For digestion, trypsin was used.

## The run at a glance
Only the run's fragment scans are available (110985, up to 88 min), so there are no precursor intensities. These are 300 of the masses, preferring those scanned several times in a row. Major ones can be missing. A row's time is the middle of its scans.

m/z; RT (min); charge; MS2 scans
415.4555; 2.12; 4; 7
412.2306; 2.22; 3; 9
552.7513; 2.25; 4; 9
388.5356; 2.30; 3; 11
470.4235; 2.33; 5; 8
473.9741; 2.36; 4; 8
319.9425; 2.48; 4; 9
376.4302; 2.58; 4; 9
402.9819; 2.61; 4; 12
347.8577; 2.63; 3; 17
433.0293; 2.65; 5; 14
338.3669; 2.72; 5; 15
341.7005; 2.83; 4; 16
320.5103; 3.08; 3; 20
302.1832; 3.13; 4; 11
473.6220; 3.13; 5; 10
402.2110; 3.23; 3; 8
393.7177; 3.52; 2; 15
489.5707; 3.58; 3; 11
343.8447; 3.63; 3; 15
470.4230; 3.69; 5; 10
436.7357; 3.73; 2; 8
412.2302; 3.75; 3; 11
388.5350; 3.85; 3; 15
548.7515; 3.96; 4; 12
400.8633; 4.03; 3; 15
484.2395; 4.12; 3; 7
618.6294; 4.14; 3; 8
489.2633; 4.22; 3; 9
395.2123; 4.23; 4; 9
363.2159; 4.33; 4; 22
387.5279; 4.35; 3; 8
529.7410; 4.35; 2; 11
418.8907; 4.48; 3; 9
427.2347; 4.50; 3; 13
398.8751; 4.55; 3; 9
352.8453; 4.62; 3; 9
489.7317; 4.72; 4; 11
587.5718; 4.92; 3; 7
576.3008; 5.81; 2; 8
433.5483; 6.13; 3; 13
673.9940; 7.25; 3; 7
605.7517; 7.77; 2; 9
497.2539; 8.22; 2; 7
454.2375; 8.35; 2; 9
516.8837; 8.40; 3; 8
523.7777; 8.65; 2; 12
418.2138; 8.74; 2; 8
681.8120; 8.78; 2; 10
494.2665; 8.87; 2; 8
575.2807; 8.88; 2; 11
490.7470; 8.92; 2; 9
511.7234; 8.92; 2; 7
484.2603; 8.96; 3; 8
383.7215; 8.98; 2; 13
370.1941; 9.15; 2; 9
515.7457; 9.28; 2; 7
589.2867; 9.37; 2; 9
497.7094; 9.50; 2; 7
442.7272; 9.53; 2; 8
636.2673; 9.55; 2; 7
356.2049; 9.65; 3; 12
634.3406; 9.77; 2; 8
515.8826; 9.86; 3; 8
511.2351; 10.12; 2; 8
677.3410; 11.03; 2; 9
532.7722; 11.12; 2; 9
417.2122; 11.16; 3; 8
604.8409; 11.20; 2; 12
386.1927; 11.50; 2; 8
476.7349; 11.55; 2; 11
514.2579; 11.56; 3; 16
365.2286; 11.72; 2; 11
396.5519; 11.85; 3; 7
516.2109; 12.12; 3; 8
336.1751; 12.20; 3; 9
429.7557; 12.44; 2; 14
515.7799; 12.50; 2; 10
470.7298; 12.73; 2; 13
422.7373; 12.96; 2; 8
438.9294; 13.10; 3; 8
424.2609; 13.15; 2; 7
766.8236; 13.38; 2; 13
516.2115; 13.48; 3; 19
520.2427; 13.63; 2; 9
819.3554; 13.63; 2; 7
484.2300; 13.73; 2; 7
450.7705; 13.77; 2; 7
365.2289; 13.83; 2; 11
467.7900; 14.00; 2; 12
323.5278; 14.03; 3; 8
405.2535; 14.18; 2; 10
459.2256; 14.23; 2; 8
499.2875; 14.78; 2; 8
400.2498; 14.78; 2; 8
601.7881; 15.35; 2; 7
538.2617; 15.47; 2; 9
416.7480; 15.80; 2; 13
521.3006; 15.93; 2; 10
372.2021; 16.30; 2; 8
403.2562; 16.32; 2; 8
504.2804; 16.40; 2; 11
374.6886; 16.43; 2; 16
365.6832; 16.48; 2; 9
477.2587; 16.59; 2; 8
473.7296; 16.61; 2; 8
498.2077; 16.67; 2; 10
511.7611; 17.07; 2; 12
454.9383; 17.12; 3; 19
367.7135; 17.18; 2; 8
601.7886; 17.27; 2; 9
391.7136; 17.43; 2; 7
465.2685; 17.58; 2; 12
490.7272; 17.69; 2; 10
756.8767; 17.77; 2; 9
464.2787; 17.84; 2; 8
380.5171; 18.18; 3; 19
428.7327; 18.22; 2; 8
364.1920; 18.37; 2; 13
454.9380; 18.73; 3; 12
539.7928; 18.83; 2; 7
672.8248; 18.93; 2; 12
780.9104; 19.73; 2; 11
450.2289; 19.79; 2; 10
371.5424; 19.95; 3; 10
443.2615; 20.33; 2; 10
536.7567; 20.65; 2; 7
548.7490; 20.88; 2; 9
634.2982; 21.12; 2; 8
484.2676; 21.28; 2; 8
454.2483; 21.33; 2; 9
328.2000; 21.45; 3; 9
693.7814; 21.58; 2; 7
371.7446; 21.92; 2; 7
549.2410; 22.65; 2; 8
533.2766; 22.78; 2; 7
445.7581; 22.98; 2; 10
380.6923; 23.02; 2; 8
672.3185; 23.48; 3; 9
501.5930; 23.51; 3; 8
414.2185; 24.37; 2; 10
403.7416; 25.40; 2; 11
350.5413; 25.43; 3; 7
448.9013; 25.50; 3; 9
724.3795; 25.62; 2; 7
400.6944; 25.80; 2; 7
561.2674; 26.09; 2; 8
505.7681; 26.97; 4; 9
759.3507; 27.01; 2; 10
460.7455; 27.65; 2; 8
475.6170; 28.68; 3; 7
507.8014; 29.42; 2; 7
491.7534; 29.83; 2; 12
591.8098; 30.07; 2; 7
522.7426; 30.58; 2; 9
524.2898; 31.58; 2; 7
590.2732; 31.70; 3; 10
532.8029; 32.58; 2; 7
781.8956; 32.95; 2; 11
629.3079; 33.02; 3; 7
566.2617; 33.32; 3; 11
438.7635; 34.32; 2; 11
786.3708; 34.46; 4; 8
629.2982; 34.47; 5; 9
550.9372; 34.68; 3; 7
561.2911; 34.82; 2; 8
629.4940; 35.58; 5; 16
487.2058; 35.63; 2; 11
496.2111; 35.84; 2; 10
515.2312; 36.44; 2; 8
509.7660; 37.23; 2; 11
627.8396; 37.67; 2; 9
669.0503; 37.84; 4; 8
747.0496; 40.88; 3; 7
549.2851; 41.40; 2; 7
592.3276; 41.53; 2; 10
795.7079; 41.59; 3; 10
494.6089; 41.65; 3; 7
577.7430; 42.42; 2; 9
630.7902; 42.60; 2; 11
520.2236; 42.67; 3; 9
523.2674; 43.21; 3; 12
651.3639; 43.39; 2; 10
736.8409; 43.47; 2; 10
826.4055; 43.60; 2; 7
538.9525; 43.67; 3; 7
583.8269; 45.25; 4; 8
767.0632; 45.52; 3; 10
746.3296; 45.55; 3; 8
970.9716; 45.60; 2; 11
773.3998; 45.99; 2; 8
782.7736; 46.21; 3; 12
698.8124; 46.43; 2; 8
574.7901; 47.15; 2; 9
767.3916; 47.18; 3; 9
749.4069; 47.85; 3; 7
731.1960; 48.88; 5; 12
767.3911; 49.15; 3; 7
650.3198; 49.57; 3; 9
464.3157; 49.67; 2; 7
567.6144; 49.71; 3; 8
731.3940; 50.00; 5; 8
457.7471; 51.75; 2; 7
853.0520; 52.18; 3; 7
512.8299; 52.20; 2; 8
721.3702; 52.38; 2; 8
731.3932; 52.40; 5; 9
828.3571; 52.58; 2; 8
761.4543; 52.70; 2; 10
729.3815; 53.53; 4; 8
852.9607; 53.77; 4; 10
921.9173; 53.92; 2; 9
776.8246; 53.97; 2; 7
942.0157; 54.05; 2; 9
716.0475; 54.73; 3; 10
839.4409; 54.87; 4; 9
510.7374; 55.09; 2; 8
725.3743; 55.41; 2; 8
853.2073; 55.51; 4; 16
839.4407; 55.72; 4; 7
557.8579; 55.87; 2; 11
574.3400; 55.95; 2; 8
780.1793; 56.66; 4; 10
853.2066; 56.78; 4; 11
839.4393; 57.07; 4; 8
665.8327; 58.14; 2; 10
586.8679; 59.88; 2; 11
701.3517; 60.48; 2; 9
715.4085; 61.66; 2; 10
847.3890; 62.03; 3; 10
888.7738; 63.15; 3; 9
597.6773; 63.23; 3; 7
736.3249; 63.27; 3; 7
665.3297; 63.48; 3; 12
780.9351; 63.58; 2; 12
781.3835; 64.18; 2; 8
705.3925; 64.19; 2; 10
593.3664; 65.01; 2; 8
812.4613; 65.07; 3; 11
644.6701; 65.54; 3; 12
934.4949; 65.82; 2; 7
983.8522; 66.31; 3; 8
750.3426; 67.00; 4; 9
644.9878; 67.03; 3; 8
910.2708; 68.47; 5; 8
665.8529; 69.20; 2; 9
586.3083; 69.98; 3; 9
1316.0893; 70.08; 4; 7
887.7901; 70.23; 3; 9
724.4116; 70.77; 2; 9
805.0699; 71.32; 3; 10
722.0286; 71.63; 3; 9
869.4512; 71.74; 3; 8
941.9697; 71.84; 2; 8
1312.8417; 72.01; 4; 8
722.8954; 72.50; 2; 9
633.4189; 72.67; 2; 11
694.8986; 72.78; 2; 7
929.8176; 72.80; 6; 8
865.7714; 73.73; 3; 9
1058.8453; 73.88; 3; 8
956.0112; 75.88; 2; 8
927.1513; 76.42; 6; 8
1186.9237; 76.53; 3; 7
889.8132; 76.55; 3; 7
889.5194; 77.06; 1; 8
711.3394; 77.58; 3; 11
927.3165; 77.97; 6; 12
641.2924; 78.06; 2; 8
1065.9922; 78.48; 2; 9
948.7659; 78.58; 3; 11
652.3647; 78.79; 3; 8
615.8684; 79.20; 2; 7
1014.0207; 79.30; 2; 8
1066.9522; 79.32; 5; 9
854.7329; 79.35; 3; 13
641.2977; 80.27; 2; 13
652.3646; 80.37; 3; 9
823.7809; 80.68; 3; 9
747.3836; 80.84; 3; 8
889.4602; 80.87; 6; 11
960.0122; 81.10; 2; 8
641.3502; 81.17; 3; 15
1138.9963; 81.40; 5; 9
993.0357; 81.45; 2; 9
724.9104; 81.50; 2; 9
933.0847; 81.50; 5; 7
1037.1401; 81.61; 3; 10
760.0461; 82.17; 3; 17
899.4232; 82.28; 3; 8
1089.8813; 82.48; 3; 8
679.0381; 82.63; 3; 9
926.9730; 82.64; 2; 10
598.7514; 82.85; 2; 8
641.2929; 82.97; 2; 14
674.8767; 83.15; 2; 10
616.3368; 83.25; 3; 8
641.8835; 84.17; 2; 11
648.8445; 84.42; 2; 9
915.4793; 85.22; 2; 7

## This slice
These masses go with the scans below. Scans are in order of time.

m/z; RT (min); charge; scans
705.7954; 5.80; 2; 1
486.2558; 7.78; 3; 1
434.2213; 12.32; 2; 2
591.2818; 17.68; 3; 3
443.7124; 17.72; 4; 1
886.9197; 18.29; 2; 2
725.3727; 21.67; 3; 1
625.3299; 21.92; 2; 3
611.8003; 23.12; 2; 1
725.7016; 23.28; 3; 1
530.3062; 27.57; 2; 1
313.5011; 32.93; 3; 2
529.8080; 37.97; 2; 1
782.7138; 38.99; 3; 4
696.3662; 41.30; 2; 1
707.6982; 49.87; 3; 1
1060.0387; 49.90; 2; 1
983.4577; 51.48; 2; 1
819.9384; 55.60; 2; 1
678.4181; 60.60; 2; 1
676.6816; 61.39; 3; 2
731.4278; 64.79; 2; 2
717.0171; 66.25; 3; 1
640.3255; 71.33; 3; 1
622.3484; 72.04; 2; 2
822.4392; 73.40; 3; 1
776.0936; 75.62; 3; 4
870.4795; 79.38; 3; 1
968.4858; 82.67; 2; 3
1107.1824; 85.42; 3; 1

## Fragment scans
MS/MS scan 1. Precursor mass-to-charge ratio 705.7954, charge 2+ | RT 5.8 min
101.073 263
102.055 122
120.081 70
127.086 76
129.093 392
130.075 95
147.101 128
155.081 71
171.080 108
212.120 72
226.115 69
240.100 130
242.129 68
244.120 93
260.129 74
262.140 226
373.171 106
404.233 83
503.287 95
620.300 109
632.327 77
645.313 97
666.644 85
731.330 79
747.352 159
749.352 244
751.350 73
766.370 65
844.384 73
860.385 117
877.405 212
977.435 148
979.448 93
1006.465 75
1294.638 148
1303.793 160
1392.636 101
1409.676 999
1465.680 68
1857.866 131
Sequence: VEGM(+15.99)DADAEVDDK as its M+1 isotope, about even, 45% or none of these, about even, 55%
Fragment matches:
101.073 263 unknown
102.055 122 immonium E
120.081 70 unknown
127.086 76 unknown
129.093 392 unknown
130.075 95 unknown
147.101 128 unknown
155.081 71 unknown
171.080 108 unknown
212.120 72 unknown
226.115 69 unknown
240.100 130 unknown
242.129 68 unknown
244.120 93 unknown
260.129 74 unknown
262.140 226 y2
373.171 106 unknown
404.233 83 unknown
503.287 95 unknown
620.300 109 unknown
632.327 77 unknown
645.313 97 unknown
666.644 85 unknown
731.330 79 unknown
747.352 159 unknown
749.352 244 unknown
751.350 73 unknown
766.370 65 unknown
844.384 73 y8-H2O
860.385 117 unknown
877.405 212 unknown
977.435 148 unknown
979.448 93 unknown
1006.465 75 unknown
1294.638 148 unknown
1303.793 160 unknown
1392.636 101 unknown
1409.676 999 unknown
1465.680 68 unknown
1857.866 131 unknown

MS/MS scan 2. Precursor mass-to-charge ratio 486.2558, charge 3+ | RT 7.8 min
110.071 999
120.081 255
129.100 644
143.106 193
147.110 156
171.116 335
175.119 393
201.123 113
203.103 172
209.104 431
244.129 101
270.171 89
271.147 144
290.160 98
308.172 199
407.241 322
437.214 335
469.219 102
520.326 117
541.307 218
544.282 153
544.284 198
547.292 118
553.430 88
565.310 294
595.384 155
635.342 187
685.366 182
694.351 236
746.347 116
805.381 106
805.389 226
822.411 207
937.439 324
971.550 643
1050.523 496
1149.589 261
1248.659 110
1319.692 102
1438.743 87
Sequence: HAVVLDQEKFDR, almost certain, 99%
Fragment matches:
110.071 999 immonium H
120.081 255 immonium F
129.100 644 unknown
143.106 193 unknown
147.110 156 unknown
171.116 335 unknown
175.119 393 y1
201.123 113 unknown
203.103 172 unknown
209.104 431 b2
244.129 101 unknown
270.171 89 unknown
271.147 144 unknown
290.160 98 b3-H2O
308.172 199 b3
407.241 322 b4
437.214 335 y3
469.219 102 y7++
520.326 117 b5
541.307 218 unknown
544.282 153 unknown
544.284 198 unknown
547.292 118 unknown
553.430 88 unknown
565.310 294 y4
595.384 155 unknown
635.342 187 unknown
685.366 182 unknown
694.351 236 y5
746.347 116 unknown
805.381 106 y6-NH3
805.389 226 unknown
822.411 207 y6
937.439 324 y7
971.550 643 unknown
1050.523 496 y8
1149.589 261 y9
1248.659 110 y10
1319.692 102 y11
1438.743 87 unknown

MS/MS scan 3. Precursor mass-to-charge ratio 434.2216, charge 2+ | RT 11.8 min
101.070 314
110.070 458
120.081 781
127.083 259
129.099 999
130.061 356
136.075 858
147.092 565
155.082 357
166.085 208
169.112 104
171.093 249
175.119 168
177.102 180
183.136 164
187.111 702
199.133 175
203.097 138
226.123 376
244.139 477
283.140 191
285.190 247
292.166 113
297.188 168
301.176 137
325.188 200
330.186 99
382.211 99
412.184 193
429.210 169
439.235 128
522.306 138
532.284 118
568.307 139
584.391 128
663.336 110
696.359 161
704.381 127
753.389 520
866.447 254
Sequence: unidentified

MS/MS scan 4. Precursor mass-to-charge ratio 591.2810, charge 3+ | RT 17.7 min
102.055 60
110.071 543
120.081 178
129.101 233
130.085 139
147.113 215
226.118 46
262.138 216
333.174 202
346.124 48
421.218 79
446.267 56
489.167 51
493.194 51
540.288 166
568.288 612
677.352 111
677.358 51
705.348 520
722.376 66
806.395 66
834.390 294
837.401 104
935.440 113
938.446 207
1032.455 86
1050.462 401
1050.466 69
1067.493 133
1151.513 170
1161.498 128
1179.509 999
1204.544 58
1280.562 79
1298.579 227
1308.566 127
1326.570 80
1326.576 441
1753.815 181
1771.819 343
Sequence: RTYFHETDEFIADK, almost certain, 99%
Fragment matches:
102.055 60 immonium E
110.071 543 immonium H
120.081 178 immonium F
129.101 233 y1-H2O
130.085 139 y1-NH3
147.113 215 y1
226.118 46 unknown
262.138 216 y2
333.174 202 y3
346.124 48 int. ETD
421.218 79 b3
446.267 56 y4
489.167 51 unknown
493.194 51 int. TDEF
540.288 166 unknown
568.288 612 b4
677.352 111 a5
677.358 51 unknown
705.348 520 b5
722.376 66 y6
806.395 66 a6
834.390 294 b6
837.401 104 y7
935.440 113 b7
938.446 207 y8
1032.455 86 b8-H2O
1050.462 401 b8
1050.466 69 unknown
1067.493 133 y9
1151.513 170 a9
1161.498 128 b9-H2O
1179.509 999 b9
1204.544 58 y10
1280.562 79 unknown
1298.579 227 a10
1308.566 127 b10-H2O
1326.570 80 unknown
1326.576 441 b10
1753.815 181 unknown
1771.819 343 parent

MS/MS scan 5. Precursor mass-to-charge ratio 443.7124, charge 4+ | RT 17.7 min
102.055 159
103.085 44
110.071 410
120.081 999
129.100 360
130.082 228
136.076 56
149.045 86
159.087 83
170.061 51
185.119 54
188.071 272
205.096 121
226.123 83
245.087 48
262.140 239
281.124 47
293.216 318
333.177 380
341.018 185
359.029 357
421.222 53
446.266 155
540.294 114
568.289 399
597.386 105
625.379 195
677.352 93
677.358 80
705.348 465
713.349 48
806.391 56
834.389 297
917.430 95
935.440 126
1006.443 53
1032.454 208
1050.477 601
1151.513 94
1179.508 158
Same neutral mass as scan 4, in a different charge state and at about the same time. Shared peaks include that scan's b4, b5, b6, b7, b9, y2, y3 and y4.
Sequence: RTYFHETDEFIADK, almost certain, 99%
Fragment matches:
102.055 159 immonium E
103.085 44 unknown
110.071 410 immonium H
120.081 999 immonium F
129.100 360 unknown
130.082 228 unknown
136.076 56 immonium Y
149.045 86 unknown
159.087 83 unknown
170.061 51 unknown
185.119 54 unknown
188.071 272 unknown
205.096 121 unknown
226.123 83 unknown
245.087 48 unknown
262.140 239 y2
281.124 47 unknown
293.216 318 unknown
333.177 380 y3
341.018 185 unknown
359.029 357 unknown
421.222 53 b3
446.266 155 y4
540.294 114 a4
568.289 399 b4
597.386 105 unknown
625.379 195 unknown
677.352 93 a5
677.358 80 unknown
705.348 465 b5
713.349 48 unknown
806.391 56 a6
834.389 297 b6
917.430 95 b7-H2O
935.440 126 b7
1006.443 53 unknown
1032.454 208 b8-H2O
1050.477 601 unknown
1151.513 94 a9
1179.508 158 b9

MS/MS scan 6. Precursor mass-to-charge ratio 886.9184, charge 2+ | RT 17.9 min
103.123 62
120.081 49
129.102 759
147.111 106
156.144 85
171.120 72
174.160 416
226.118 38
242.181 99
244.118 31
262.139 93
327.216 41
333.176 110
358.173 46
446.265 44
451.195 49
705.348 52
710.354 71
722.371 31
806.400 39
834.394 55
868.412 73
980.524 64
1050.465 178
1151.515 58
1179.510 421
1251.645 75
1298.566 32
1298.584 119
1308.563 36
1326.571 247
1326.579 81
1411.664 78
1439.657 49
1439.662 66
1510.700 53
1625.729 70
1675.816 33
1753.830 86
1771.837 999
Sequence: RTYFHETDEFIADK as its M+1 isotope, almost certain, 99%
Fragment matches:
103.123 62 unknown
120.081 49 immonium F
129.102 759 y1-H2O
147.111 106 y1
156.144 85 unknown
171.120 72 unknown
174.160 416 unknown
226.118 38 unknown
242.181 99 unknown
244.118 31 unknown
262.139 93 y2
327.216 41 unknown
333.176 110 y3
358.173 46 unknown
446.265 44 y4
451.195 49 unknown
705.348 52 b5
710.354 71 unknown
722.371 31 y6
806.400 39 a6
834.394 55 b6
868.412 73 unknown
980.524 64 unknown
1050.465 178 b8
1151.515 58 a9
1179.510 421 b9
1251.645 75 unknown
1298.566 32 unknown
1298.584 119 a10
1308.563 36 b10-H2O
1326.571 247 b10
1326.579 81 unknown
1411.664 78 a11
1439.657 49 b11
1439.662 66 unknown
1510.700 53 b12
1625.729 70 b13
1675.816 33 unknown
1753.830 86 unknown
1771.837 999 parent

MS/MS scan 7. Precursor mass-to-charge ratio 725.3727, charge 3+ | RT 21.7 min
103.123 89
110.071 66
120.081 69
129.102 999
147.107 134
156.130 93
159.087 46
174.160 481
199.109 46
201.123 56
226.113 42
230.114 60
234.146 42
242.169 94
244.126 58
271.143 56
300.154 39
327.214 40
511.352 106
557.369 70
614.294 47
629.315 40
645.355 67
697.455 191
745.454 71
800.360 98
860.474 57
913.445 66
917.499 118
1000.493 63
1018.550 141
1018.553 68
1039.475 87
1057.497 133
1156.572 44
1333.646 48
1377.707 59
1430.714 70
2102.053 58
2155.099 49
Sequence: VFTHEADLSGVTGDNKLGVSK, almost certain, 99%
Fragment matches:
103.123 89 unknown
110.071 66 immonium H
120.081 69 immonium F
129.102 999 y1-H2O
147.107 134 unknown
156.130 93 unknown
159.087 46 unknown
174.160 481 unknown
199.109 46 unknown
201.123 56 unknown
226.113 42 unknown
230.114 60 unknown
234.146 42 y2
242.169 94 unknown
244.126 58 unknown
271.143 56 unknown
300.154 39 int. ADL
327.214 40 unknown
511.352 106 unknown
557.369 70 unknown
614.294 47 b5
629.315 40 b12++
645.355 67 unknown
697.455 191 unknown
745.454 71 y7
800.360 98 b7
860.474 57 y8
913.445 66 b8
917.499 118 y9
1000.493 63 b9
1018.550 141 unknown
1018.553 68 y10
1039.475 87 b10-H2O
1057.497 133 b10
1156.572 44 b11
1333.646 48 unknown
1377.707 59 unknown
1430.714 70 unknown
2102.053 58 unknown
2155.099 49 unknown

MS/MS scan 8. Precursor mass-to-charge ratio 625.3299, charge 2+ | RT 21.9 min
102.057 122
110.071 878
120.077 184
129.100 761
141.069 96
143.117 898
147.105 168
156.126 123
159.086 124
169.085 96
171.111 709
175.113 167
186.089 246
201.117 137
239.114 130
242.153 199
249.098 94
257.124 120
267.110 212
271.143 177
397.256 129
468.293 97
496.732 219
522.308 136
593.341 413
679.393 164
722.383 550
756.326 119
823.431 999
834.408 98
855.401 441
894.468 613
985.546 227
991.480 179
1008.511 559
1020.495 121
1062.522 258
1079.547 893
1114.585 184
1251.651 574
Sequence: AVANATEASFIR, almost certain, 99%
Fragment matches:
102.057 122 unknown
110.071 878 unknown
120.077 184 unknown
129.100 761 unknown
141.069 96 unknown
143.117 898 a2
147.105 168 unknown
156.126 123 unknown
159.086 124 unknown
169.085 96 unknown
171.111 709 b2
175.113 167 unknown
186.089 246 int. AN
201.117 137 unknown
239.114 130 unknown
242.153 199 b3
249.098 94 unknown
257.124 120 int. ANA
267.110 212 unknown
271.143 177 unknown
397.256 129 unknown
468.293 97 unknown
496.732 219 unknown
522.308 136 y4
593.341 413 y5
679.393 164 unknown
722.383 550 y6
756.326 119 unknown
823.431 999 y7
834.408 98 unknown
855.401 441 unknown
894.468 613 y8
985.546 227 unknown
991.480 179 y9-NH3
1008.511 559 y9
1020.495 121 unknown
1062.522 258 y10-NH3
1079.547 893 y10
1114.585 184 unknown
1251.651 574 unknown
Apparently also in the isolation window: HEGGFDLVHIK, 2+, precursor 626.33. Ions: 267.110 [b2], 397.256 [y3], 756.326 [b7], 855.401 [b8], 985.546 [y9], 1114.585 [y10]

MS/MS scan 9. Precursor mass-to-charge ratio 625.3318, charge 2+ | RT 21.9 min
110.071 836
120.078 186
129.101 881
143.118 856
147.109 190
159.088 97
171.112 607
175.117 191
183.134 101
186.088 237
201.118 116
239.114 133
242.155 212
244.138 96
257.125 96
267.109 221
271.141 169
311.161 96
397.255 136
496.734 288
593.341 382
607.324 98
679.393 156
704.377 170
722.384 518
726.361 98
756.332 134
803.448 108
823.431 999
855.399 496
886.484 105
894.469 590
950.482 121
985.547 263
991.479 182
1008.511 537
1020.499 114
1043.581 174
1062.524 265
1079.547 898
The same precursor as scan 8 and at about the same time. Shared peaks include scan 8's b2, y5, y6, y7, y8, y9 and y10.
Sequence: AVANATEASFIR, almost certain, 99%
Fragment matches:
110.071 836 unknown
120.078 186 unknown
129.101 881 unknown
143.118 856 a2
147.109 190 unknown
159.088 97 unknown
171.112 607 b2
175.117 191 y1
183.134 101 unknown
186.088 237 int. AN
201.118 116 unknown
239.114 133 unknown
242.155 212 unknown
244.138 96 unknown
257.125 96 int. ANA
267.109 221 unknown
271.141 169 unknown
311.161 96 unknown
397.255 136 unknown
496.734 288 unknown
593.341 382 y5
607.324 98 unknown
679.393 156 unknown
704.377 170 y6-H2O
722.384 518 y6
726.361 98 unknown
756.332 134 unknown
803.448 108 unknown
823.431 999 y7
855.399 496 unknown
886.484 105 unknown
894.469 590 y8
950.482 121 unknown
985.547 263 unknown
991.479 182 y9-NH3
1008.511 537 y9
1020.499 114 unknown
1043.581 174 unknown
1062.524 265 y10-NH3
1079.547 898 y10
Apparently also in the isolation window: HEGGFDLVHIK, 2+, precursor 626.33. Ions: 267.109 [b2], 397.255 [y3], 756.332 [b7], 855.399 [b8], 985.547 [y9]

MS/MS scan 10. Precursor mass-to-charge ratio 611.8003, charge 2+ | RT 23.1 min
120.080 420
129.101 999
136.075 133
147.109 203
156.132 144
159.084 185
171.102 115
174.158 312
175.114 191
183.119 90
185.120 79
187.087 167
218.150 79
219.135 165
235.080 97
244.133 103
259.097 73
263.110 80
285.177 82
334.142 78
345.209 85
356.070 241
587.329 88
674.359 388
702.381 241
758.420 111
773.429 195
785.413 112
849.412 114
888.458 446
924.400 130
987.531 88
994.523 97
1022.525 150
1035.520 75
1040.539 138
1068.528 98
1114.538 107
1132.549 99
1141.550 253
Sequence: DAFDVSNAVQR as its M+1 isotope, almost certain, 99%
Fragment matches:
120.080 420 immonium F
129.101 999 unknown
136.075 133 unknown
147.109 203 unknown
156.132 144 unknown
159.084 185 unknown
171.102 115 unknown
174.158 312 unknown
175.114 191 unknown
183.119 90 unknown
185.120 79 unknown
187.087 167 unknown
218.150 79 unknown
219.135 165 unknown
235.080 97 unknown
244.133 103 unknown
259.097 73 unknown
263.110 80 unknown
285.177 82 unknown
334.142 78 b3
345.209 85 unknown
356.070 241 unknown
587.329 88 y5
674.359 388 y6
702.381 241 unknown
758.420 111 unknown
773.429 195 y7
785.413 112 unknown
849.412 114 unknown
888.458 446 y8
924.400 130 unknown
987.531 88 unknown
994.523 97 unknown
1022.525 150 unknown
1035.520 75 y9
1040.539 138 unknown
1068.528 98 unknown
1114.538 107 unknown
1132.549 99 unknown
1141.550 253 unknown

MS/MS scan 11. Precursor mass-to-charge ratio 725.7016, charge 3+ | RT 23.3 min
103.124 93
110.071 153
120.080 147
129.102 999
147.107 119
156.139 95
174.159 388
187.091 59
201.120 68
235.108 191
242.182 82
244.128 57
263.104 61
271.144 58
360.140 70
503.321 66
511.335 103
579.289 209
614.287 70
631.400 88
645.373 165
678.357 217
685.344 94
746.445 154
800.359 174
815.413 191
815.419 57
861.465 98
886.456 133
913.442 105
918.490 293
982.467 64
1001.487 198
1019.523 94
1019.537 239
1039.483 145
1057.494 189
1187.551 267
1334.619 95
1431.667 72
Against scan 7, the neutral mass is about 0.99 Da heavier. Recurring here: scan 7's b5, b7, b8 and b10. Moved by the same mass: scan 7's y7 to 746.445, y8 to 861.465, y9 to 918.490, y10 to 1019.537.
Sequence: VFTHEADLSGVTGDN(+0.98)KLGVSK, highly likely, 85% or none of these, less likely, 15%
Fragment matches:
103.124 93 unknown
110.071 153 immonium H
120.080 147 immonium F
129.102 999 y1-H2O
147.107 119 unknown
156.139 95 unknown
174.159 388 unknown
187.091 59 unknown
201.120 68 unknown
235.108 191 unknown
242.182 82 unknown
244.128 57 int. SGV
263.104 61 unknown
271.144 58 unknown
360.140 70 unknown
503.321 66 y5
511.335 103 unknown
579.289 209 unknown
614.287 70 b5
631.400 88 unknown
645.373 165 unknown
678.357 217 unknown
685.344 94 unknown
746.445 154 y7
800.359 174 b7
815.413 191 unknown
815.419 57 unknown
861.465 98 y8
886.456 133 unknown
913.442 105 b8
918.490 293 y9
982.467 64 b9-H2O
1001.487 198 unknown
1019.523 94 unknown
1019.537 239 y10
1039.483 145 b10-H2O
1057.494 189 b10
1187.551 267 unknown
1334.619 95 unknown
1431.667 72 unknown

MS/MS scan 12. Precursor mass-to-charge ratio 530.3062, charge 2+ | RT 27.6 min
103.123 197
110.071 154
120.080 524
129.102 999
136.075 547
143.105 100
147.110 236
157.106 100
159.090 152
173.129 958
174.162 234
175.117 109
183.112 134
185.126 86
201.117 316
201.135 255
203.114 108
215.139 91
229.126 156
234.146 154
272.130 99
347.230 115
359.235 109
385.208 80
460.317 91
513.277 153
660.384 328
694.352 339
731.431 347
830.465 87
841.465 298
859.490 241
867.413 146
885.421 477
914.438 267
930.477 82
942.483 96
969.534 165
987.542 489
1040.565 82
Sequence: SLQAAEILSK, highly likely, 95%
Fragment matches:
103.123 197 unknown
110.071 154 unknown
120.080 524 unknown
129.102 999 y1-H2O
136.075 547 unknown
143.105 100 unknown
147.110 236 unknown
157.106 100 unknown
159.090 152 unknown
173.129 958 a2
174.162 234 unknown
175.117 109 unknown
183.112 134 b2-H2O
185.126 86 unknown
201.117 316 unknown
201.135 255 unknown
203.114 108 unknown
215.139 91 unknown
229.126 156 unknown
234.146 154 y2
272.130 99 unknown
347.230 115 y3
359.235 109 unknown
385.208 80 int. AAEI
460.317 91 y4
513.277 153 unknown
660.384 328 unknown
694.352 339 unknown
731.431 347 y7
830.465 87 unknown
841.465 298 unknown
859.490 241 y8
867.413 146 unknown
885.421 477 unknown
914.438 267 unknown
930.477 82 unknown
942.483 96 unknown
969.534 165 unknown
987.542 489 unknown
1040.565 82 unknown

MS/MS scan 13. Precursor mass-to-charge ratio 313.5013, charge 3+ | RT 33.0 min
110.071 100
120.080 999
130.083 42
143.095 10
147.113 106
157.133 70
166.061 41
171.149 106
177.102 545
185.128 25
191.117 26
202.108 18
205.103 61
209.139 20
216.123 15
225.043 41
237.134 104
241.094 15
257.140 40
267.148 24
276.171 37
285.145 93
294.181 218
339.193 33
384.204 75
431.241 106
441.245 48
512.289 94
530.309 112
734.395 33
Sequence: GFGFVHFK, almost certain, 99%
Fragment matches:
110.071 100 immonium H
120.080 999 immonium F
130.083 42 unknown
143.095 10 unknown
147.113 106 y1
157.133 70 unknown
166.061 41 unknown
171.149 106 unknown
177.102 545 a2
185.128 25 unknown
191.117 26 unknown
202.108 18 unknown
205.103 61 unknown
209.139 20 int. VH-CO
216.123 15 y3++
225.043 41 unknown
237.134 104 int. VH
241.094 15 unknown
257.140 40 unknown
267.148 24 unknown
276.171 37 y2-H2O
285.145 93 unknown
294.181 218 y2
339.193 33 y5++
384.204 75 int. FVH
431.241 106 y3
441.245 48 unknown
512.289 94 unknown
530.309 112 y4
734.395 33 y6

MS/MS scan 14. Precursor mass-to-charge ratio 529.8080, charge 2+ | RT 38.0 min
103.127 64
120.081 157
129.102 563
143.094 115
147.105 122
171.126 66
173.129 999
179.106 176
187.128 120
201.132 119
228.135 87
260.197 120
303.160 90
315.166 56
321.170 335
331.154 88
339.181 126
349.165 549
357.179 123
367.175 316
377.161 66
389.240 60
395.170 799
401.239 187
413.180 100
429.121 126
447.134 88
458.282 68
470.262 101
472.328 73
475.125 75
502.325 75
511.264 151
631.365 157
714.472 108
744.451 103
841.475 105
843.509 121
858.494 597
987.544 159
Sequence: TVNIELELK, almost certain, 99%
Fragment matches:
103.127 64 unknown
120.081 157 unknown
129.102 563 y1-H2O
143.094 115 unknown
147.105 122 unknown
171.126 66 unknown
173.129 999 a2
179.106 176 unknown
187.128 120 unknown
201.132 119 unknown
228.135 87 unknown
260.197 120 y2
303.160 90 unknown
315.166 56 b3
321.170 335 unknown
331.154 88 unknown
339.181 126 unknown
349.165 549 unknown
357.179 123 int. NIE
367.175 316 unknown
377.161 66 unknown
389.240 60 y3
395.170 799 unknown
401.239 187 unknown
413.180 100 unknown
429.121 126 unknown
447.134 88 unknown
458.282 68 unknown
470.262 101 int. NIEL
472.328 73 unknown
475.125 75 unknown
502.325 75 y4
511.264 151 unknown
631.365 157 y5
714.472 108 unknown
744.451 103 y6
841.475 105 y7-NH3
843.509 121 unknown
858.494 597 y7
987.544 159 unknown

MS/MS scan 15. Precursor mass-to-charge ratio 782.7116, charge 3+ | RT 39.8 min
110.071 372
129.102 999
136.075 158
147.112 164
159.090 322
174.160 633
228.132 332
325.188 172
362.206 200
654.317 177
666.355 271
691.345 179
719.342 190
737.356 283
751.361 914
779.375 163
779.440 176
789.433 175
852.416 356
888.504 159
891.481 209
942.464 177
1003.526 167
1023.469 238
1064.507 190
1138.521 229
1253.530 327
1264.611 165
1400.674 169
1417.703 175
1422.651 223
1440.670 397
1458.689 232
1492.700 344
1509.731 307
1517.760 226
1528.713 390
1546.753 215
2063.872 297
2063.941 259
Sequence: VQNPLNLASGVDN(+0.98)GNTPYETNK, highly likely, 95%
Fragment matches:
110.071 372 unknown
129.102 999 y1-H2O
136.075 158 immonium Y
147.112 164 y1
159.090 322 unknown
174.160 633 unknown
228.132 332 b2
325.188 172 int. NPL
362.206 200 y3
654.317 177 y5
666.355 271 b6
691.345 179 unknown
719.342 190 unknown
737.356 283 unknown
751.361 914 y6
779.375 163 unknown
779.440 176 b7
789.433 175 unknown
852.416 356 y7
888.504 159 unknown
891.481 209 unknown
942.464 177 unknown
1003.526 167 unknown
1023.469 238 y9
1064.507 190 unknown
1138.521 229 y10
1253.530 327 y11
1264.611 165 unknown
1400.674 169 unknown
1417.703 175 unknown
1422.651 223 unknown
1440.670 397 unknown
1458.689 232 unknown
1492.700 344 unknown
1509.731 307 unknown
1517.760 226 unknown
1528.713 390 unknown
1546.753 215 unknown
2063.872 297 unknown
2063.941 259 unknown

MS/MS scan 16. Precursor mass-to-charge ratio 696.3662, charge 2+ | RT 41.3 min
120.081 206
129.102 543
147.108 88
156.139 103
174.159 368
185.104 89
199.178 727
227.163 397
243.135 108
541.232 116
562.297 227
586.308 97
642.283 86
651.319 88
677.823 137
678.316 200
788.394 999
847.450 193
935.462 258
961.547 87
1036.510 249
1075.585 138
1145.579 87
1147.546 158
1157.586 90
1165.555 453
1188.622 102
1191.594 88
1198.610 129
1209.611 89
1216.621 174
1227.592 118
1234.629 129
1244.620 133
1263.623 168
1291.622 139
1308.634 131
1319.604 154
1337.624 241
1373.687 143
Sequence: IIETFPEWQTK, almost certain, 99%
Fragment matches:
120.081 206 immonium F
129.102 543 y1-H2O
147.108 88 unknown
156.139 103 unknown
174.159 368 unknown
185.104 89 unknown
199.178 727 a2
227.163 397 unknown
243.135 108 int. IE
541.232 116 unknown
562.297 227 y4
586.308 97 unknown
642.283 86 unknown
651.319 88 unknown
677.823 137 unknown
678.316 200 unknown
788.394 999 y6
847.450 193 unknown
935.462 258 y7
961.547 87 unknown
1036.510 249 y8
1075.585 138 unknown
1145.579 87 unknown
1147.546 158 y9-H2O
1157.586 90 unknown
1165.555 453 y9
1188.622 102 unknown
1191.594 88 unknown
1198.610 129 unknown
1209.611 89 unknown
1216.621 174 unknown
1227.592 118 unknown
1234.629 129 unknown
1244.620 133 unknown
1263.623 168 unknown
1291.622 139 unknown
1308.634 131 unknown
1319.604 154 unknown
1337.624 241 unknown
1373.687 143 unknown

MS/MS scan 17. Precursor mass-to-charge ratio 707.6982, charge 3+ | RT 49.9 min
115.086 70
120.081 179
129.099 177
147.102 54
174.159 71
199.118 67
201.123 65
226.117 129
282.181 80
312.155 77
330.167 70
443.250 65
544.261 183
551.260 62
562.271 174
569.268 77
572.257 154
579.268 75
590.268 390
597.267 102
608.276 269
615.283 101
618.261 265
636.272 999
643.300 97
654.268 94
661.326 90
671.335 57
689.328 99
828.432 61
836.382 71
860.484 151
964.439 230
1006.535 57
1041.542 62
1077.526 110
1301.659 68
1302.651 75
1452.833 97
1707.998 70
Sequence: VTVIEFQPQIGASMDGEVAK as its M+2 isotope, highly likely, 90%
Fragment matches:
115.086 70 unknown
120.081 179 immonium F
129.099 177 unknown
147.102 54 unknown
174.159 71 unknown
199.118 67 unknown
201.123 65 b2
226.117 129 unknown
282.181 80 b3-H2O
312.155 77 unknown
330.167 70 unknown
443.250 65 unknown
544.261 183 unknown
551.260 62 unknown
562.271 174 unknown
569.268 77 unknown
572.257 154 unknown
579.268 75 unknown
590.268 390 unknown
597.267 102 unknown
608.276 269 unknown
615.283 101 unknown
618.261 265 unknown
636.272 999 unknown
643.300 97 unknown
654.268 94 unknown
661.326 90 unknown
671.335 57 unknown
689.328 99 unknown
828.432 61 unknown
836.382 71 y8
860.484 151 unknown
964.439 230 y10
1006.535 57 unknown
1041.542 62 unknown
1077.526 110 y11
1301.659 68 unknown
1302.651 75 unknown
1452.833 97 unknown
1707.998 70 unknown

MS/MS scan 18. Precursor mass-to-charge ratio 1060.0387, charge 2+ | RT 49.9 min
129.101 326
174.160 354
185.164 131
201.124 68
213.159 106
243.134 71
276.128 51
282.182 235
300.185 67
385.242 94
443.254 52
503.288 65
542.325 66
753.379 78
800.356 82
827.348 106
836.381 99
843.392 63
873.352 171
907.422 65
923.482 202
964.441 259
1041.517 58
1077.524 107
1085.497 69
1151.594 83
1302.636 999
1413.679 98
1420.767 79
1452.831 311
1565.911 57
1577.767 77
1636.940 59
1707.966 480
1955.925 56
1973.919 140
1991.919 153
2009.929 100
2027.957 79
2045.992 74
Sequence: VTVIEFQPQIGASMDGEVAK, highly likely, 90%
Fragment matches:
129.101 326 y1-H2O
174.160 354 unknown
185.164 131 unknown
201.124 68 b2
213.159 106 unknown
243.134 71 unknown
276.128 51 unknown
282.182 235 b3-H2O
300.185 67 unknown
385.242 94 unknown
443.254 52 unknown
503.288 65 y5
542.325 66 b5
753.379 78 unknown
800.356 82 unknown
827.348 106 unknown
836.381 99 y8
843.392 63 unknown
873.352 171 unknown
907.422 65 y9
923.482 202 unknown
964.441 259 y10
1041.517 58 unknown
1077.524 107 y11
1085.497 69 unknown
1151.594 83 unknown
1302.636 999 y13
1413.679 98 y14-NH3
1420.767 79 unknown
1452.831 311 unknown
1565.911 57 unknown
1577.767 77 y15
1636.940 59 unknown
1707.966 480 unknown
1955.925 56 b19-NH3
1973.919 140 unknown
1991.919 153 unknown
2009.929 100 unknown
2027.957 79 unknown
2045.992 74 unknown

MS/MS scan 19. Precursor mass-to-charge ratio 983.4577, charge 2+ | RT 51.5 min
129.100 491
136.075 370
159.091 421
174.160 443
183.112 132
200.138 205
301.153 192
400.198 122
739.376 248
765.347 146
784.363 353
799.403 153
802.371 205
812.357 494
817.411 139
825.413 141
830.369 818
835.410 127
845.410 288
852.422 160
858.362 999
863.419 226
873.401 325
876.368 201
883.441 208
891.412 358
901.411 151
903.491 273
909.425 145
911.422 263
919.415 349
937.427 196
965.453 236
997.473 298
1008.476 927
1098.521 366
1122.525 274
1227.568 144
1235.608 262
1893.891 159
Sequence: WGGNWELNPGDGAFYGPK as its M+1 isotope, more likely than not, 80% or none of these, less likely, 20%
Fragment matches:
129.100 491 unknown
136.075 370 immonium Y
159.091 421 immonium W
174.160 443 unknown
183.112 132 unknown
200.138 205 unknown
301.153 192 unknown
400.198 122 unknown
739.376 248 y7
765.347 146 unknown
784.363 353 unknown
799.403 153 unknown
802.371 205 unknown
812.357 494 unknown
817.411 139 unknown
825.413 141 unknown
830.369 818 unknown
835.410 127 unknown
845.410 288 unknown
852.422 160 unknown
858.362 999 unknown
863.419 226 unknown
873.401 325 unknown
876.368 201 unknown
883.441 208 unknown
891.412 358 unknown
901.411 151 unknown
903.491 273 unknown
909.425 145 unknown
911.422 263 y9
919.415 349 unknown
937.427 196 unknown
965.453 236 unknown
997.473 298 unknown
1008.476 927 y10
1098.521 366 unknown
1122.525 274 y11
1227.568 144 unknown
1235.608 262 y12
1893.891 159 unknown

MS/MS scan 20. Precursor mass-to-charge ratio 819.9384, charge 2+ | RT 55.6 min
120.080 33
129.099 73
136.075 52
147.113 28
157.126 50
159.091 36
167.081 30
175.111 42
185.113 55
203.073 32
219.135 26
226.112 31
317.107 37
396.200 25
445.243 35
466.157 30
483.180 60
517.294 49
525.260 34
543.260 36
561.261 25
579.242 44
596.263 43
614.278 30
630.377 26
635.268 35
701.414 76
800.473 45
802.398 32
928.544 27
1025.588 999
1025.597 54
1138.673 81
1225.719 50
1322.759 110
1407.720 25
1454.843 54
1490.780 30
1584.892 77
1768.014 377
Sequence: SDNPSLPQVAIGWVR, highly likely, 90%
Fragment matches:
120.080 33 unknown
129.099 73 unknown
136.075 52 unknown
147.113 28 unknown
157.126 50 unknown
159.091 36 immonium W
167.081 30 unknown
175.111 42 unknown
185.113 55 unknown
203.073 32 unknown
219.135 26 unknown
226.112 31 unknown
317.107 37 b3
396.200 25 unknown
445.243 35 unknown
466.157 30 unknown
483.180 60 b5-H2O
517.294 49 y4
525.260 34 unknown
543.260 36 unknown
561.261 25 unknown
579.242 44 unknown
596.263 43 b6-H2O
614.278 30 b6
630.377 26 y5
635.268 35 unknown
701.414 76 y6
800.473 45 y7
802.398 32 unknown
928.544 27 y8
1025.588 999 y9
1025.597 54 unknown
1138.673 81 y10
1225.719 50 y11
1322.759 110 y12
1407.720 25 unknown
1454.843 54 unknown
1490.780 30 unknown
1584.892 77 unknown
1768.014 377 unknown

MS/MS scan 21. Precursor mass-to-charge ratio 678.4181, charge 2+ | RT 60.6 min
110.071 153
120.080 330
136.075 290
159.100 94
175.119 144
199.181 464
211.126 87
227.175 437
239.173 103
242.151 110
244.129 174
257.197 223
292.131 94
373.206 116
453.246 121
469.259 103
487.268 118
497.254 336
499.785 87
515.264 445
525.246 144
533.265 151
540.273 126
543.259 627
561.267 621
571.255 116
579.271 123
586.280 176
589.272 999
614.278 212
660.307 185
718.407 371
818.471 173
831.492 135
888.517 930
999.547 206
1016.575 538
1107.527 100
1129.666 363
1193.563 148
Sequence: LLLQGIETLSLR, about even, 50% or LLLQGLETLSLR, about even, 50%
Fragment matches under the best match:
110.071 153 unknown
120.080 330 unknown
136.075 290 unknown
159.100 94 unknown
175.119 144 y1
199.181 464 a2
211.126 87 unknown
227.175 437 b2
239.173 103 unknown
242.151 110 unknown
244.129 174 unknown
257.197 223 unknown
292.131 94 unknown
373.206 116 unknown
453.246 121 unknown
469.259 103 unknown
487.268 118 unknown
497.254 336 unknown
499.785 87 y9-H2O++
515.264 445 unknown
525.246 144 unknown
533.265 151 unknown
540.273 126 unknown
543.259 627 unknown
561.267 621 unknown
571.255 116 unknown
579.271 123 unknown
586.280 176 unknown
589.272 999 unknown
614.278 212 unknown
660.307 185 unknown
718.407 371 y6
818.471 173 unknown
831.492 135 y7
888.517 930 y8
999.547 206 y9-NH3
1016.575 538 y9
1107.527 100 unknown
1129.666 363 unknown
1193.563 148 unknown

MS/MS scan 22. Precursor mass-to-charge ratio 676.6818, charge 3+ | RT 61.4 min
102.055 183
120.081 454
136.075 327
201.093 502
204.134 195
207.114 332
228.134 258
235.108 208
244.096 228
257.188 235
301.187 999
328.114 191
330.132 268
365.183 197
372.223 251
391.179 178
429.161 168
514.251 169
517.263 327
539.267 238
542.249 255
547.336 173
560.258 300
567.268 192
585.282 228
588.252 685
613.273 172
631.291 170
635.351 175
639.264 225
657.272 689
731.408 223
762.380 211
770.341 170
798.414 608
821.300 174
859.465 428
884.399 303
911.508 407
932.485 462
Sequence: INPDDTIDIVGLNEFAPGK, highly likely, 90%
Fragment matches:
102.055 183 immonium E
120.081 454 immonium F
136.075 327 unknown
201.093 502 unknown
204.134 195 y2
207.114 332 unknown
228.134 258 b2
235.108 208 unknown
244.096 228 unknown
257.188 235 unknown
301.187 999 y3
328.114 191 int. PDD
330.132 268 unknown
365.183 197 unknown
372.223 251 y4
391.179 178 unknown
429.161 168 int. PDDT
514.251 169 unknown
517.263 327 unknown
539.267 238 unknown
542.249 255 int. PDDTI
547.336 173 unknown
560.258 300 unknown
567.268 192 unknown
585.282 228 unknown
588.252 685 unknown
613.273 172 unknown
631.291 170 unknown
635.351 175 unknown
639.264 225 b6-NH3
657.272 689 int. PDDTID
731.408 223 unknown
762.380 211 y7
770.341 170 unknown
798.414 608 unknown
821.300 174 unknown
859.465 428 unknown
884.399 303 b8
911.508 407 unknown
932.485 462 y9

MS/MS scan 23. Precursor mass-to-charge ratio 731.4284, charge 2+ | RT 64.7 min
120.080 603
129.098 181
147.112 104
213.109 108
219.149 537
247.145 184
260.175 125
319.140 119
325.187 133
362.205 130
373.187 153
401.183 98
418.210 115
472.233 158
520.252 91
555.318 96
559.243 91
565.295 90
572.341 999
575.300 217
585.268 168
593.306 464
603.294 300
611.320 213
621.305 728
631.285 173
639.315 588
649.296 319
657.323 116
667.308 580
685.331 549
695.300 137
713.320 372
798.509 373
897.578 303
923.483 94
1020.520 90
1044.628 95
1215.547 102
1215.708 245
Sequence: FVGNFVLLPLNTK, almost certain, 99%
Fragment matches:
120.080 603 immonium F
129.098 181 unknown
147.112 104 y1
213.109 108 unknown
219.149 537 a2
247.145 184 b2
260.175 125 unknown
319.140 119 int. GNF
325.187 133 int. PLN
362.205 130 y3
373.187 153 unknown
401.183 98 b4-NH3
418.210 115 b4
472.233 158 unknown
520.252 91 unknown
555.318 96 y5-NH3
559.243 91 unknown
565.295 90 unknown
572.341 999 y5
575.300 217 unknown
585.268 168 unknown
593.306 464 unknown
603.294 300 unknown
611.320 213 unknown
621.305 728 unknown
631.285 173 unknown
639.315 588 unknown
649.296 319 unknown
657.323 116 unknown
667.308 580 unknown
685.331 549 unknown
695.300 137 unknown
713.320 372 unknown
798.509 373 y7
897.578 303 y8
923.483 94 unknown
1020.520 90 unknown
1044.628 95 unknown
1215.547 102 unknown
1215.708 245 y11

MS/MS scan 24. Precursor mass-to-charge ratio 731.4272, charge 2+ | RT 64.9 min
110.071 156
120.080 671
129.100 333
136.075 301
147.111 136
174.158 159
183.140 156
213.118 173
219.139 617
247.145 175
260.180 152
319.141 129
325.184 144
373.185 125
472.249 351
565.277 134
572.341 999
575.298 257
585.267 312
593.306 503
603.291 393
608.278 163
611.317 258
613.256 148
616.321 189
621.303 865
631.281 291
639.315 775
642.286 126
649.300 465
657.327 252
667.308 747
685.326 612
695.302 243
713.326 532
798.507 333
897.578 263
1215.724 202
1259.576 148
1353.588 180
Same precursor as scan 23 and at about the same time. Recurring here: that scan's b2, y1, y5, y7, y8 and y11.
Sequence: FVGNFVLLPLNTK, highly likely, 90%
Fragment matches:
110.071 156 unknown
120.080 671 immonium F
129.100 333 unknown
136.075 301 unknown
147.111 136 y1
174.158 159 unknown
183.140 156 unknown
213.118 173 unknown
219.139 617 unknown
247.145 175 b2
260.180 152 unknown
319.141 129 int. GNF
325.184 144 unknown
373.185 125 unknown
472.249 351 unknown
565.277 134 b5
572.341 999 y5
575.298 257 unknown
585.267 312 unknown
593.306 503 unknown
603.291 393 unknown
608.278 163 unknown
611.317 258 unknown
613.256 148 unknown
616.321 189 unknown
621.303 865 unknown
631.281 291 unknown
639.315 775 unknown
642.286 126 unknown
649.300 465 unknown
657.327 252 unknown
667.308 747 unknown
685.326 612 unknown
695.302 243 unknown
713.326 532 unknown
798.507 333 y7
897.578 263 y8
1215.724 202 y11
1259.576 148 unknown
1353.588 180 unknown

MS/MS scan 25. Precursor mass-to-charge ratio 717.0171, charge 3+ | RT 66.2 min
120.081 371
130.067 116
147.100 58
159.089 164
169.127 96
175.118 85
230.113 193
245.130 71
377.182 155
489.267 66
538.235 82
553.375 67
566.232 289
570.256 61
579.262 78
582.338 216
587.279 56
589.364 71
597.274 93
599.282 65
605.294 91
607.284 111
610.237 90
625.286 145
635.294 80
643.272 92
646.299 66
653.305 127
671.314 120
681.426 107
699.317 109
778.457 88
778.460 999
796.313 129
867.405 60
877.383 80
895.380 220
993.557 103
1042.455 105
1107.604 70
Sequence: WGNHDWVFNNTPVFFIR, highly likely, 95%
Fragment matches:
120.081 371 immonium F
130.067 116 unknown
147.100 58 unknown
159.089 164 immonium W
169.127 96 unknown
175.118 85 y1
230.113 193 unknown
245.130 71 unknown
377.182 155 unknown
489.267 66 unknown
538.235 82 unknown
553.375 67 unknown
566.232 289 unknown
570.256 61 unknown
579.262 78 unknown
582.338 216 y4
587.279 56 unknown
589.364 71 unknown
597.274 93 unknown
599.282 65 unknown
605.294 91 unknown
607.284 111 unknown
610.237 90 b5
625.286 145 unknown
635.294 80 unknown
643.272 92 unknown
646.299 66 unknown
653.305 127 unknown
671.314 120 unknown
681.426 107 unknown
699.317 109 unknown
778.457 88 unknown
778.460 999 y6
796.313 129 b6
867.405 60 unknown
877.383 80 b7-H2O
895.380 220 b7
993.557 103 y8
1042.455 105 b8
1107.604 70 y9

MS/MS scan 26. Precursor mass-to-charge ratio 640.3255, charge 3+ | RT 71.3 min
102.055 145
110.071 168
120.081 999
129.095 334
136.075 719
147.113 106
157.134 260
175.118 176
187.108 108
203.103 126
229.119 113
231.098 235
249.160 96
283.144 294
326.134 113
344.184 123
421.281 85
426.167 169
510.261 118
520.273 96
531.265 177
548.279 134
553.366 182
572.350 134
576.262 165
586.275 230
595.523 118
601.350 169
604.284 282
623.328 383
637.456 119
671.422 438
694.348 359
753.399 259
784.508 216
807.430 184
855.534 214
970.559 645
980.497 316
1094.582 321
Sequence: TELIEQFSYLAGNAFSK as its M+1 isotope, more likely than not, 80% or none of these, less likely, 20%
Fragment matches:
102.055 145 immonium E
110.071 168 unknown
120.081 999 immonium F
129.095 334 unknown
136.075 719 immonium Y
147.113 106 y1
157.134 260 unknown
175.118 176 unknown
187.108 108 unknown
203.103 126 a2
229.119 113 unknown
231.098 235 b2
249.160 96 unknown
283.144 294 unknown
326.134 113 unknown
344.184 123 b3
421.281 85 unknown
426.167 169 unknown
510.261 118 unknown
520.273 96 y10-H2O++
531.265 177 unknown
548.279 134 y5-H2O
553.366 182 unknown
572.350 134 unknown
576.262 165 unknown
586.275 230 unknown
595.523 118 unknown
601.350 169 unknown
604.284 282 unknown
623.328 383 unknown
637.456 119 unknown
671.422 438 unknown
694.348 359 y7
753.399 259 unknown
784.508 216 unknown
807.430 184 y8
855.534 214 unknown
970.559 645 unknown
980.497 316 unknown
1094.582 321 unknown

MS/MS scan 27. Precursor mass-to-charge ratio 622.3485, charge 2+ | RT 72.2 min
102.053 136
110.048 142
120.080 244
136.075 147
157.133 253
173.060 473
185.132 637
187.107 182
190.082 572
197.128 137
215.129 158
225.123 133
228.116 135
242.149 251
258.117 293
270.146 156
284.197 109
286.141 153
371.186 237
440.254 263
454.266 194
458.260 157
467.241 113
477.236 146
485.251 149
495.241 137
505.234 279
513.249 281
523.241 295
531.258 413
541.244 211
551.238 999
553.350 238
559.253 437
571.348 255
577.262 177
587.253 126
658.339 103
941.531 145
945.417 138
Sequence: IAVSSILQELNG, almost certain, 99%
Fragment matches:
102.053 136 unknown
110.048 142 unknown
120.080 244 unknown
136.075 147 unknown
157.133 253 a2
173.060 473 unknown
185.132 637 b2
187.107 182 unknown
190.082 572 y2
197.128 137 unknown
215.129 158 unknown
225.123 133 unknown
228.116 135 unknown
242.149 251 unknown
258.117 293 unknown
270.146 156 unknown
284.197 109 b3
286.141 153 y3-NH3
371.186 237 unknown
440.254 263 b5-H2O
454.266 194 unknown
458.260 157 b5
467.241 113 unknown
477.236 146 unknown
485.251 149 unknown
495.241 137 unknown
505.234 279 unknown
513.249 281 unknown
523.241 295 unknown
531.258 413 unknown
541.244 211 unknown
551.238 999 unknown
553.350 238 unknown
559.253 437 unknown
571.348 255 b6
577.262 177 unknown
587.253 126 unknown
658.339 103 unknown
941.531 145 b9
945.417 138 unknown

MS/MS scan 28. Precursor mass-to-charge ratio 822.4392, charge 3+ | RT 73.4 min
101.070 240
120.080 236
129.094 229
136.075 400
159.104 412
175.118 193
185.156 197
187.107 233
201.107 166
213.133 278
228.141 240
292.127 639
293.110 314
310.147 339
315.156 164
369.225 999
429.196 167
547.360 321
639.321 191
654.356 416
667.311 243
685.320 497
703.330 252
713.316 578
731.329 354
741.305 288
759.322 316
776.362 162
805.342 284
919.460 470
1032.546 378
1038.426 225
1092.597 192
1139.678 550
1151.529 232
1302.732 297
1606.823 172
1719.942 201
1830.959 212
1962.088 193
Sequence: EAVELPLVQADLYQQIGIDPPR as its M+1 isotope, less likely, 30% or none of these, more likely than not, 70%
Fragment matches:
101.070 240 immonium Q
120.080 236 unknown
129.094 229 unknown
136.075 400 immonium Y
159.104 412 unknown
175.118 193 y1
185.156 197 unknown
187.107 233 unknown
201.107 166 unknown
213.133 278 unknown
228.141 240 unknown
292.127 639 unknown
293.110 314 unknown
310.147 339 unknown
315.156 164 unknown
369.225 999 y3
429.196 167 b4
547.360 321 unknown
639.321 191 unknown
654.356 416 y6
667.311 243 unknown
685.320 497 unknown
703.330 252 unknown
713.316 578 unknown
731.329 354 unknown
741.305 288 unknown
759.322 316 unknown
776.362 162 unknown
805.342 284 unknown
919.460 470 unknown
1032.546 378 unknown
1038.426 225 unknown
1092.597 192 unknown
1139.678 550 unknown
1151.529 232 unknown
1302.732 297 unknown
1606.823 172 unknown
1719.942 201 unknown
1830.959 212 unknown
1962.088 193 unknown

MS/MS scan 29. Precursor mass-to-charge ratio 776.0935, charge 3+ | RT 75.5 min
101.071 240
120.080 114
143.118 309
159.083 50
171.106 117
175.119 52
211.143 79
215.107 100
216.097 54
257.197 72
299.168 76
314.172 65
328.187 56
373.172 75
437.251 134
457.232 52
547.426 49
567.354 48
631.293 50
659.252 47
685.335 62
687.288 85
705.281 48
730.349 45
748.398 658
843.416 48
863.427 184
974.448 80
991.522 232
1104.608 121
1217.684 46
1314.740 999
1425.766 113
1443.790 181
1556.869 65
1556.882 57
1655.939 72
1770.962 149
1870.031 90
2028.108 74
Sequence: GLQSAVDVLEPLLKDPVDYVR, almost certain, 99%
Fragment matches:
101.071 240 immonium Q
120.080 114 unknown
143.118 309 a2
159.083 50 unknown
171.106 117 unknown
175.119 52 y1
211.143 79 int. PL
215.107 100 unknown
216.097 54 int. QS
257.197 72 unknown
299.168 76 b3
314.172 65 int. VDV
328.187 56 int. DVL
373.172 75 int. SAVD
437.251 134 y3
457.232 52 int. DVLE
547.426 49 unknown
567.354 48 int. PLLKD
631.293 50 unknown
659.252 47 unknown
685.335 62 unknown
687.288 85 unknown
705.281 48 unknown
730.349 45 unknown
748.398 658 y6
843.416 48 unknown
863.427 184 y7
974.448 80 unknown
991.522 232 y8
1104.608 121 y9
1217.684 46 y10
1314.740 999 y11
1425.766 113 y12-H2O
1443.790 181 y12
1556.869 65 y13
1556.882 57 unknown
1655.939 72 y14
1770.962 149 y15
1870.031 90 y16
2028.108 74 y18

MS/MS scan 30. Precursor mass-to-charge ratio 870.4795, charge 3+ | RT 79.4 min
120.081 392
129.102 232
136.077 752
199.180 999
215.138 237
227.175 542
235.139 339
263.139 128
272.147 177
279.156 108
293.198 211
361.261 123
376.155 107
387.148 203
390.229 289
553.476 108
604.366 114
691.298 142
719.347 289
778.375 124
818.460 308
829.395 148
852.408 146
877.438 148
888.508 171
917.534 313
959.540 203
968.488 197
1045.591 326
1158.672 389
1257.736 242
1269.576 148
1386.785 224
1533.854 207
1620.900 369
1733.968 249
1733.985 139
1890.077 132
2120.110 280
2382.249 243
Sequence: IIYVDDGVLSFEVLQVVDDKTLK as its M+1 isotope, almost certain, 99%
Fragment matches:
120.081 392 immonium F
129.102 232 y1-H2O
136.077 752 immonium Y
199.180 999 a2
215.138 237 int. TL
227.175 542 b2
235.139 339 unknown
263.139 128 int. YV
272.147 177 unknown
279.156 108 unknown
293.198 211 unknown
361.261 123 unknown
376.155 107 unknown
387.148 203 int. VDDG
390.229 289 unknown
553.476 108 unknown
604.366 114 y5
691.298 142 unknown
719.347 289 unknown
778.375 124 unknown
818.460 308 y7
829.395 148 unknown
852.408 146 unknown
877.438 148 unknown
888.508 171 unknown
917.534 313 y8
959.540 203 unknown
968.488 197 unknown
1045.591 326 y9
1158.672 389 y10
1257.736 242 y11
1269.576 148 unknown
1386.785 224 y12
1533.854 207 y13
1620.900 369 y14
1733.968 249 y15
1733.985 139 unknown
1890.077 132 y17
2120.110 280 b19
2382.249 243 y21

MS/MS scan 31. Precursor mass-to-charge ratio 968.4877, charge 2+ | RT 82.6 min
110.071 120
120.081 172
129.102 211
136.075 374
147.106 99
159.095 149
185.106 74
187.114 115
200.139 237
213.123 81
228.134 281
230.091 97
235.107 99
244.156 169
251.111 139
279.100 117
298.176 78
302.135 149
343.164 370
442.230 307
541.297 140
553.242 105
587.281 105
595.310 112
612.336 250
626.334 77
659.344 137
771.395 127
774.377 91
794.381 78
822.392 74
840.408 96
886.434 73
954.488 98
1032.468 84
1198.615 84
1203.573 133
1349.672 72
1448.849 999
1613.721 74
Sequence: NIDVVAINDPFISVDYAA, highly likely, 90%
Fragment matches:
110.071 120 unknown
120.081 172 immonium F
129.102 211 unknown
136.075 374 immonium Y
147.106 99 unknown
159.095 149 unknown
185.106 74 unknown
187.114 115 unknown
200.139 237 a2
213.123 81 unknown
228.134 281 b2
230.091 97 unknown
235.107 99 unknown
244.156 169 unknown
251.111 139 unknown
279.100 117 unknown
298.176 78 unknown
302.135 149 int. SVD
343.164 370 b3
442.230 307 b4
541.297 140 b5
553.242 105 unknown
587.281 105 unknown
595.310 112 b6-NH3
612.336 250 b6
626.334 77 unknown
659.344 137 int. PFISVD
771.395 127 unknown
774.377 91 unknown
794.381 78 unknown
822.392 74 unknown
840.408 96 unknown
886.434 73 unknown
954.488 98 b9
1032.468 84 unknown
1198.615 84 b11
1203.573 133 unknown
1349.672 72 unknown
1448.849 999 unknown
1613.721 74 unknown

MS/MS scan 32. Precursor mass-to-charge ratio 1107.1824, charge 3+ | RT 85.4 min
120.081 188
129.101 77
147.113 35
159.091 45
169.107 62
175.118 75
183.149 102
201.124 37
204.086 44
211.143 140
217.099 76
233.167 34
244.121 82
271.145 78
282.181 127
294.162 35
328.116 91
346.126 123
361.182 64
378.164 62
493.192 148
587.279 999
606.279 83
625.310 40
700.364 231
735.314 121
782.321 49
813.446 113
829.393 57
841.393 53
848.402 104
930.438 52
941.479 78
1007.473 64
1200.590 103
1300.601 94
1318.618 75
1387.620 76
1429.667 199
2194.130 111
Sequence: DTEFIELYDNFISTTVNDDGSQLLPEGER as its M+2 isotope, highly likely, 90%
Fragment matches:
120.081 188 immonium F
129.101 77 unknown
147.113 35 unknown
159.091 45 unknown
169.107 62 unknown
175.118 75 y1
183.149 102 int. LP-CO
201.124 37 int. IS
204.086 44 unknown
211.143 140 int. LP
217.099 76 unknown
233.167 34 unknown
244.121 82 unknown
271.145 78 unknown
282.181 127 unknown
294.162 35 unknown
328.116 91 b3-H2O
346.126 123 b3
361.182 64 y3
378.164 62 int. TEF
493.192 148 b4
587.279 999 y5
606.279 83 b5
625.310 40 unknown
700.364 231 y6
735.314 121 b6
782.321 49 unknown
813.446 113 y7
829.393 57 unknown
841.393 53 unknown
848.402 104 b7
930.438 52 unknown
941.479 78 unknown
1007.473 64 unknown
1200.590 103 y11
1300.601 94 unknown
1318.618 75 unknown
1387.620 76 b11
1429.667 199 y13
2194.130 111 unknown

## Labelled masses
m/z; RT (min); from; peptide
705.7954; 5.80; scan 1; VEGM(+15.99)DADAEVDDK as its M+1 isotope (only a guess)
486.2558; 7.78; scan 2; HAVVLDQEKFDR
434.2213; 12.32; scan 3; unknown
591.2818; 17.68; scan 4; RTYFHETDEFIADK
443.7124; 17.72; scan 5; RTYFHETDEFIADK
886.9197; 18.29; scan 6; RTYFHETDEFIADK as its M+1 isotope
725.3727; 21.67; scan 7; VFTHEADLSGVTGDNKLGVSK
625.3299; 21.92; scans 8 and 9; AVANATEASFIR
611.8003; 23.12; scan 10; DAFDVSNAVQR as its M+1 isotope
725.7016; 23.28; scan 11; VFTHEADLSGVTGDN(+0.98)KLGVSK
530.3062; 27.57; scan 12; SLQAAEILSK
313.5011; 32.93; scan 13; GFGFVHFK
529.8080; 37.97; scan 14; TVNIELELK
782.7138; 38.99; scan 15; VQNPLNLASGVDN(+0.98)GNTPYETNK
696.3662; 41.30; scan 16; IIETFPEWQTK
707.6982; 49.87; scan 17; VTVIEFQPQIGASMDGEVAK as its M+2 isotope
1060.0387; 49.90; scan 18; VTVIEFQPQIGASMDGEVAK
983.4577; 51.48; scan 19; WGGNWELNPGDGAFYGPK as its M+1 isotope (uncertain)
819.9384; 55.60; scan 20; SDNPSLPQVAIGWVR
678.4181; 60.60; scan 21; LLLQGIETLSLR (I or L uncertain)
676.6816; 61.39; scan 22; INPDDTIDIVGLNEFAPGK
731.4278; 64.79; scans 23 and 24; FVGNFVLLPLNTK
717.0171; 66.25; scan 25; WGNHDWVFNNTPVFFIR
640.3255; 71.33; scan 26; TELIEQFSYLAGNAFSK as its M+1 isotope (uncertain)
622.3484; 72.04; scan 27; IAVSSILQELNG
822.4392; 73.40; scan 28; EAVELPLVQADLYQQIGIDPPR as its M+1 isotope (only a guess)
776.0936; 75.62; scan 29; GLQSAVDVLEPLLKDPVDYVR
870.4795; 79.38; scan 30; IIYVDDGVLSFEVLQVVDDKTLK as its M+1 isotope
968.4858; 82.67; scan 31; NIDVVAINDPFISVDYAA
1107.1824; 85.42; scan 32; DTEFIELYDNFISTTVNDDGSQLLPEGER as its M+2 isotope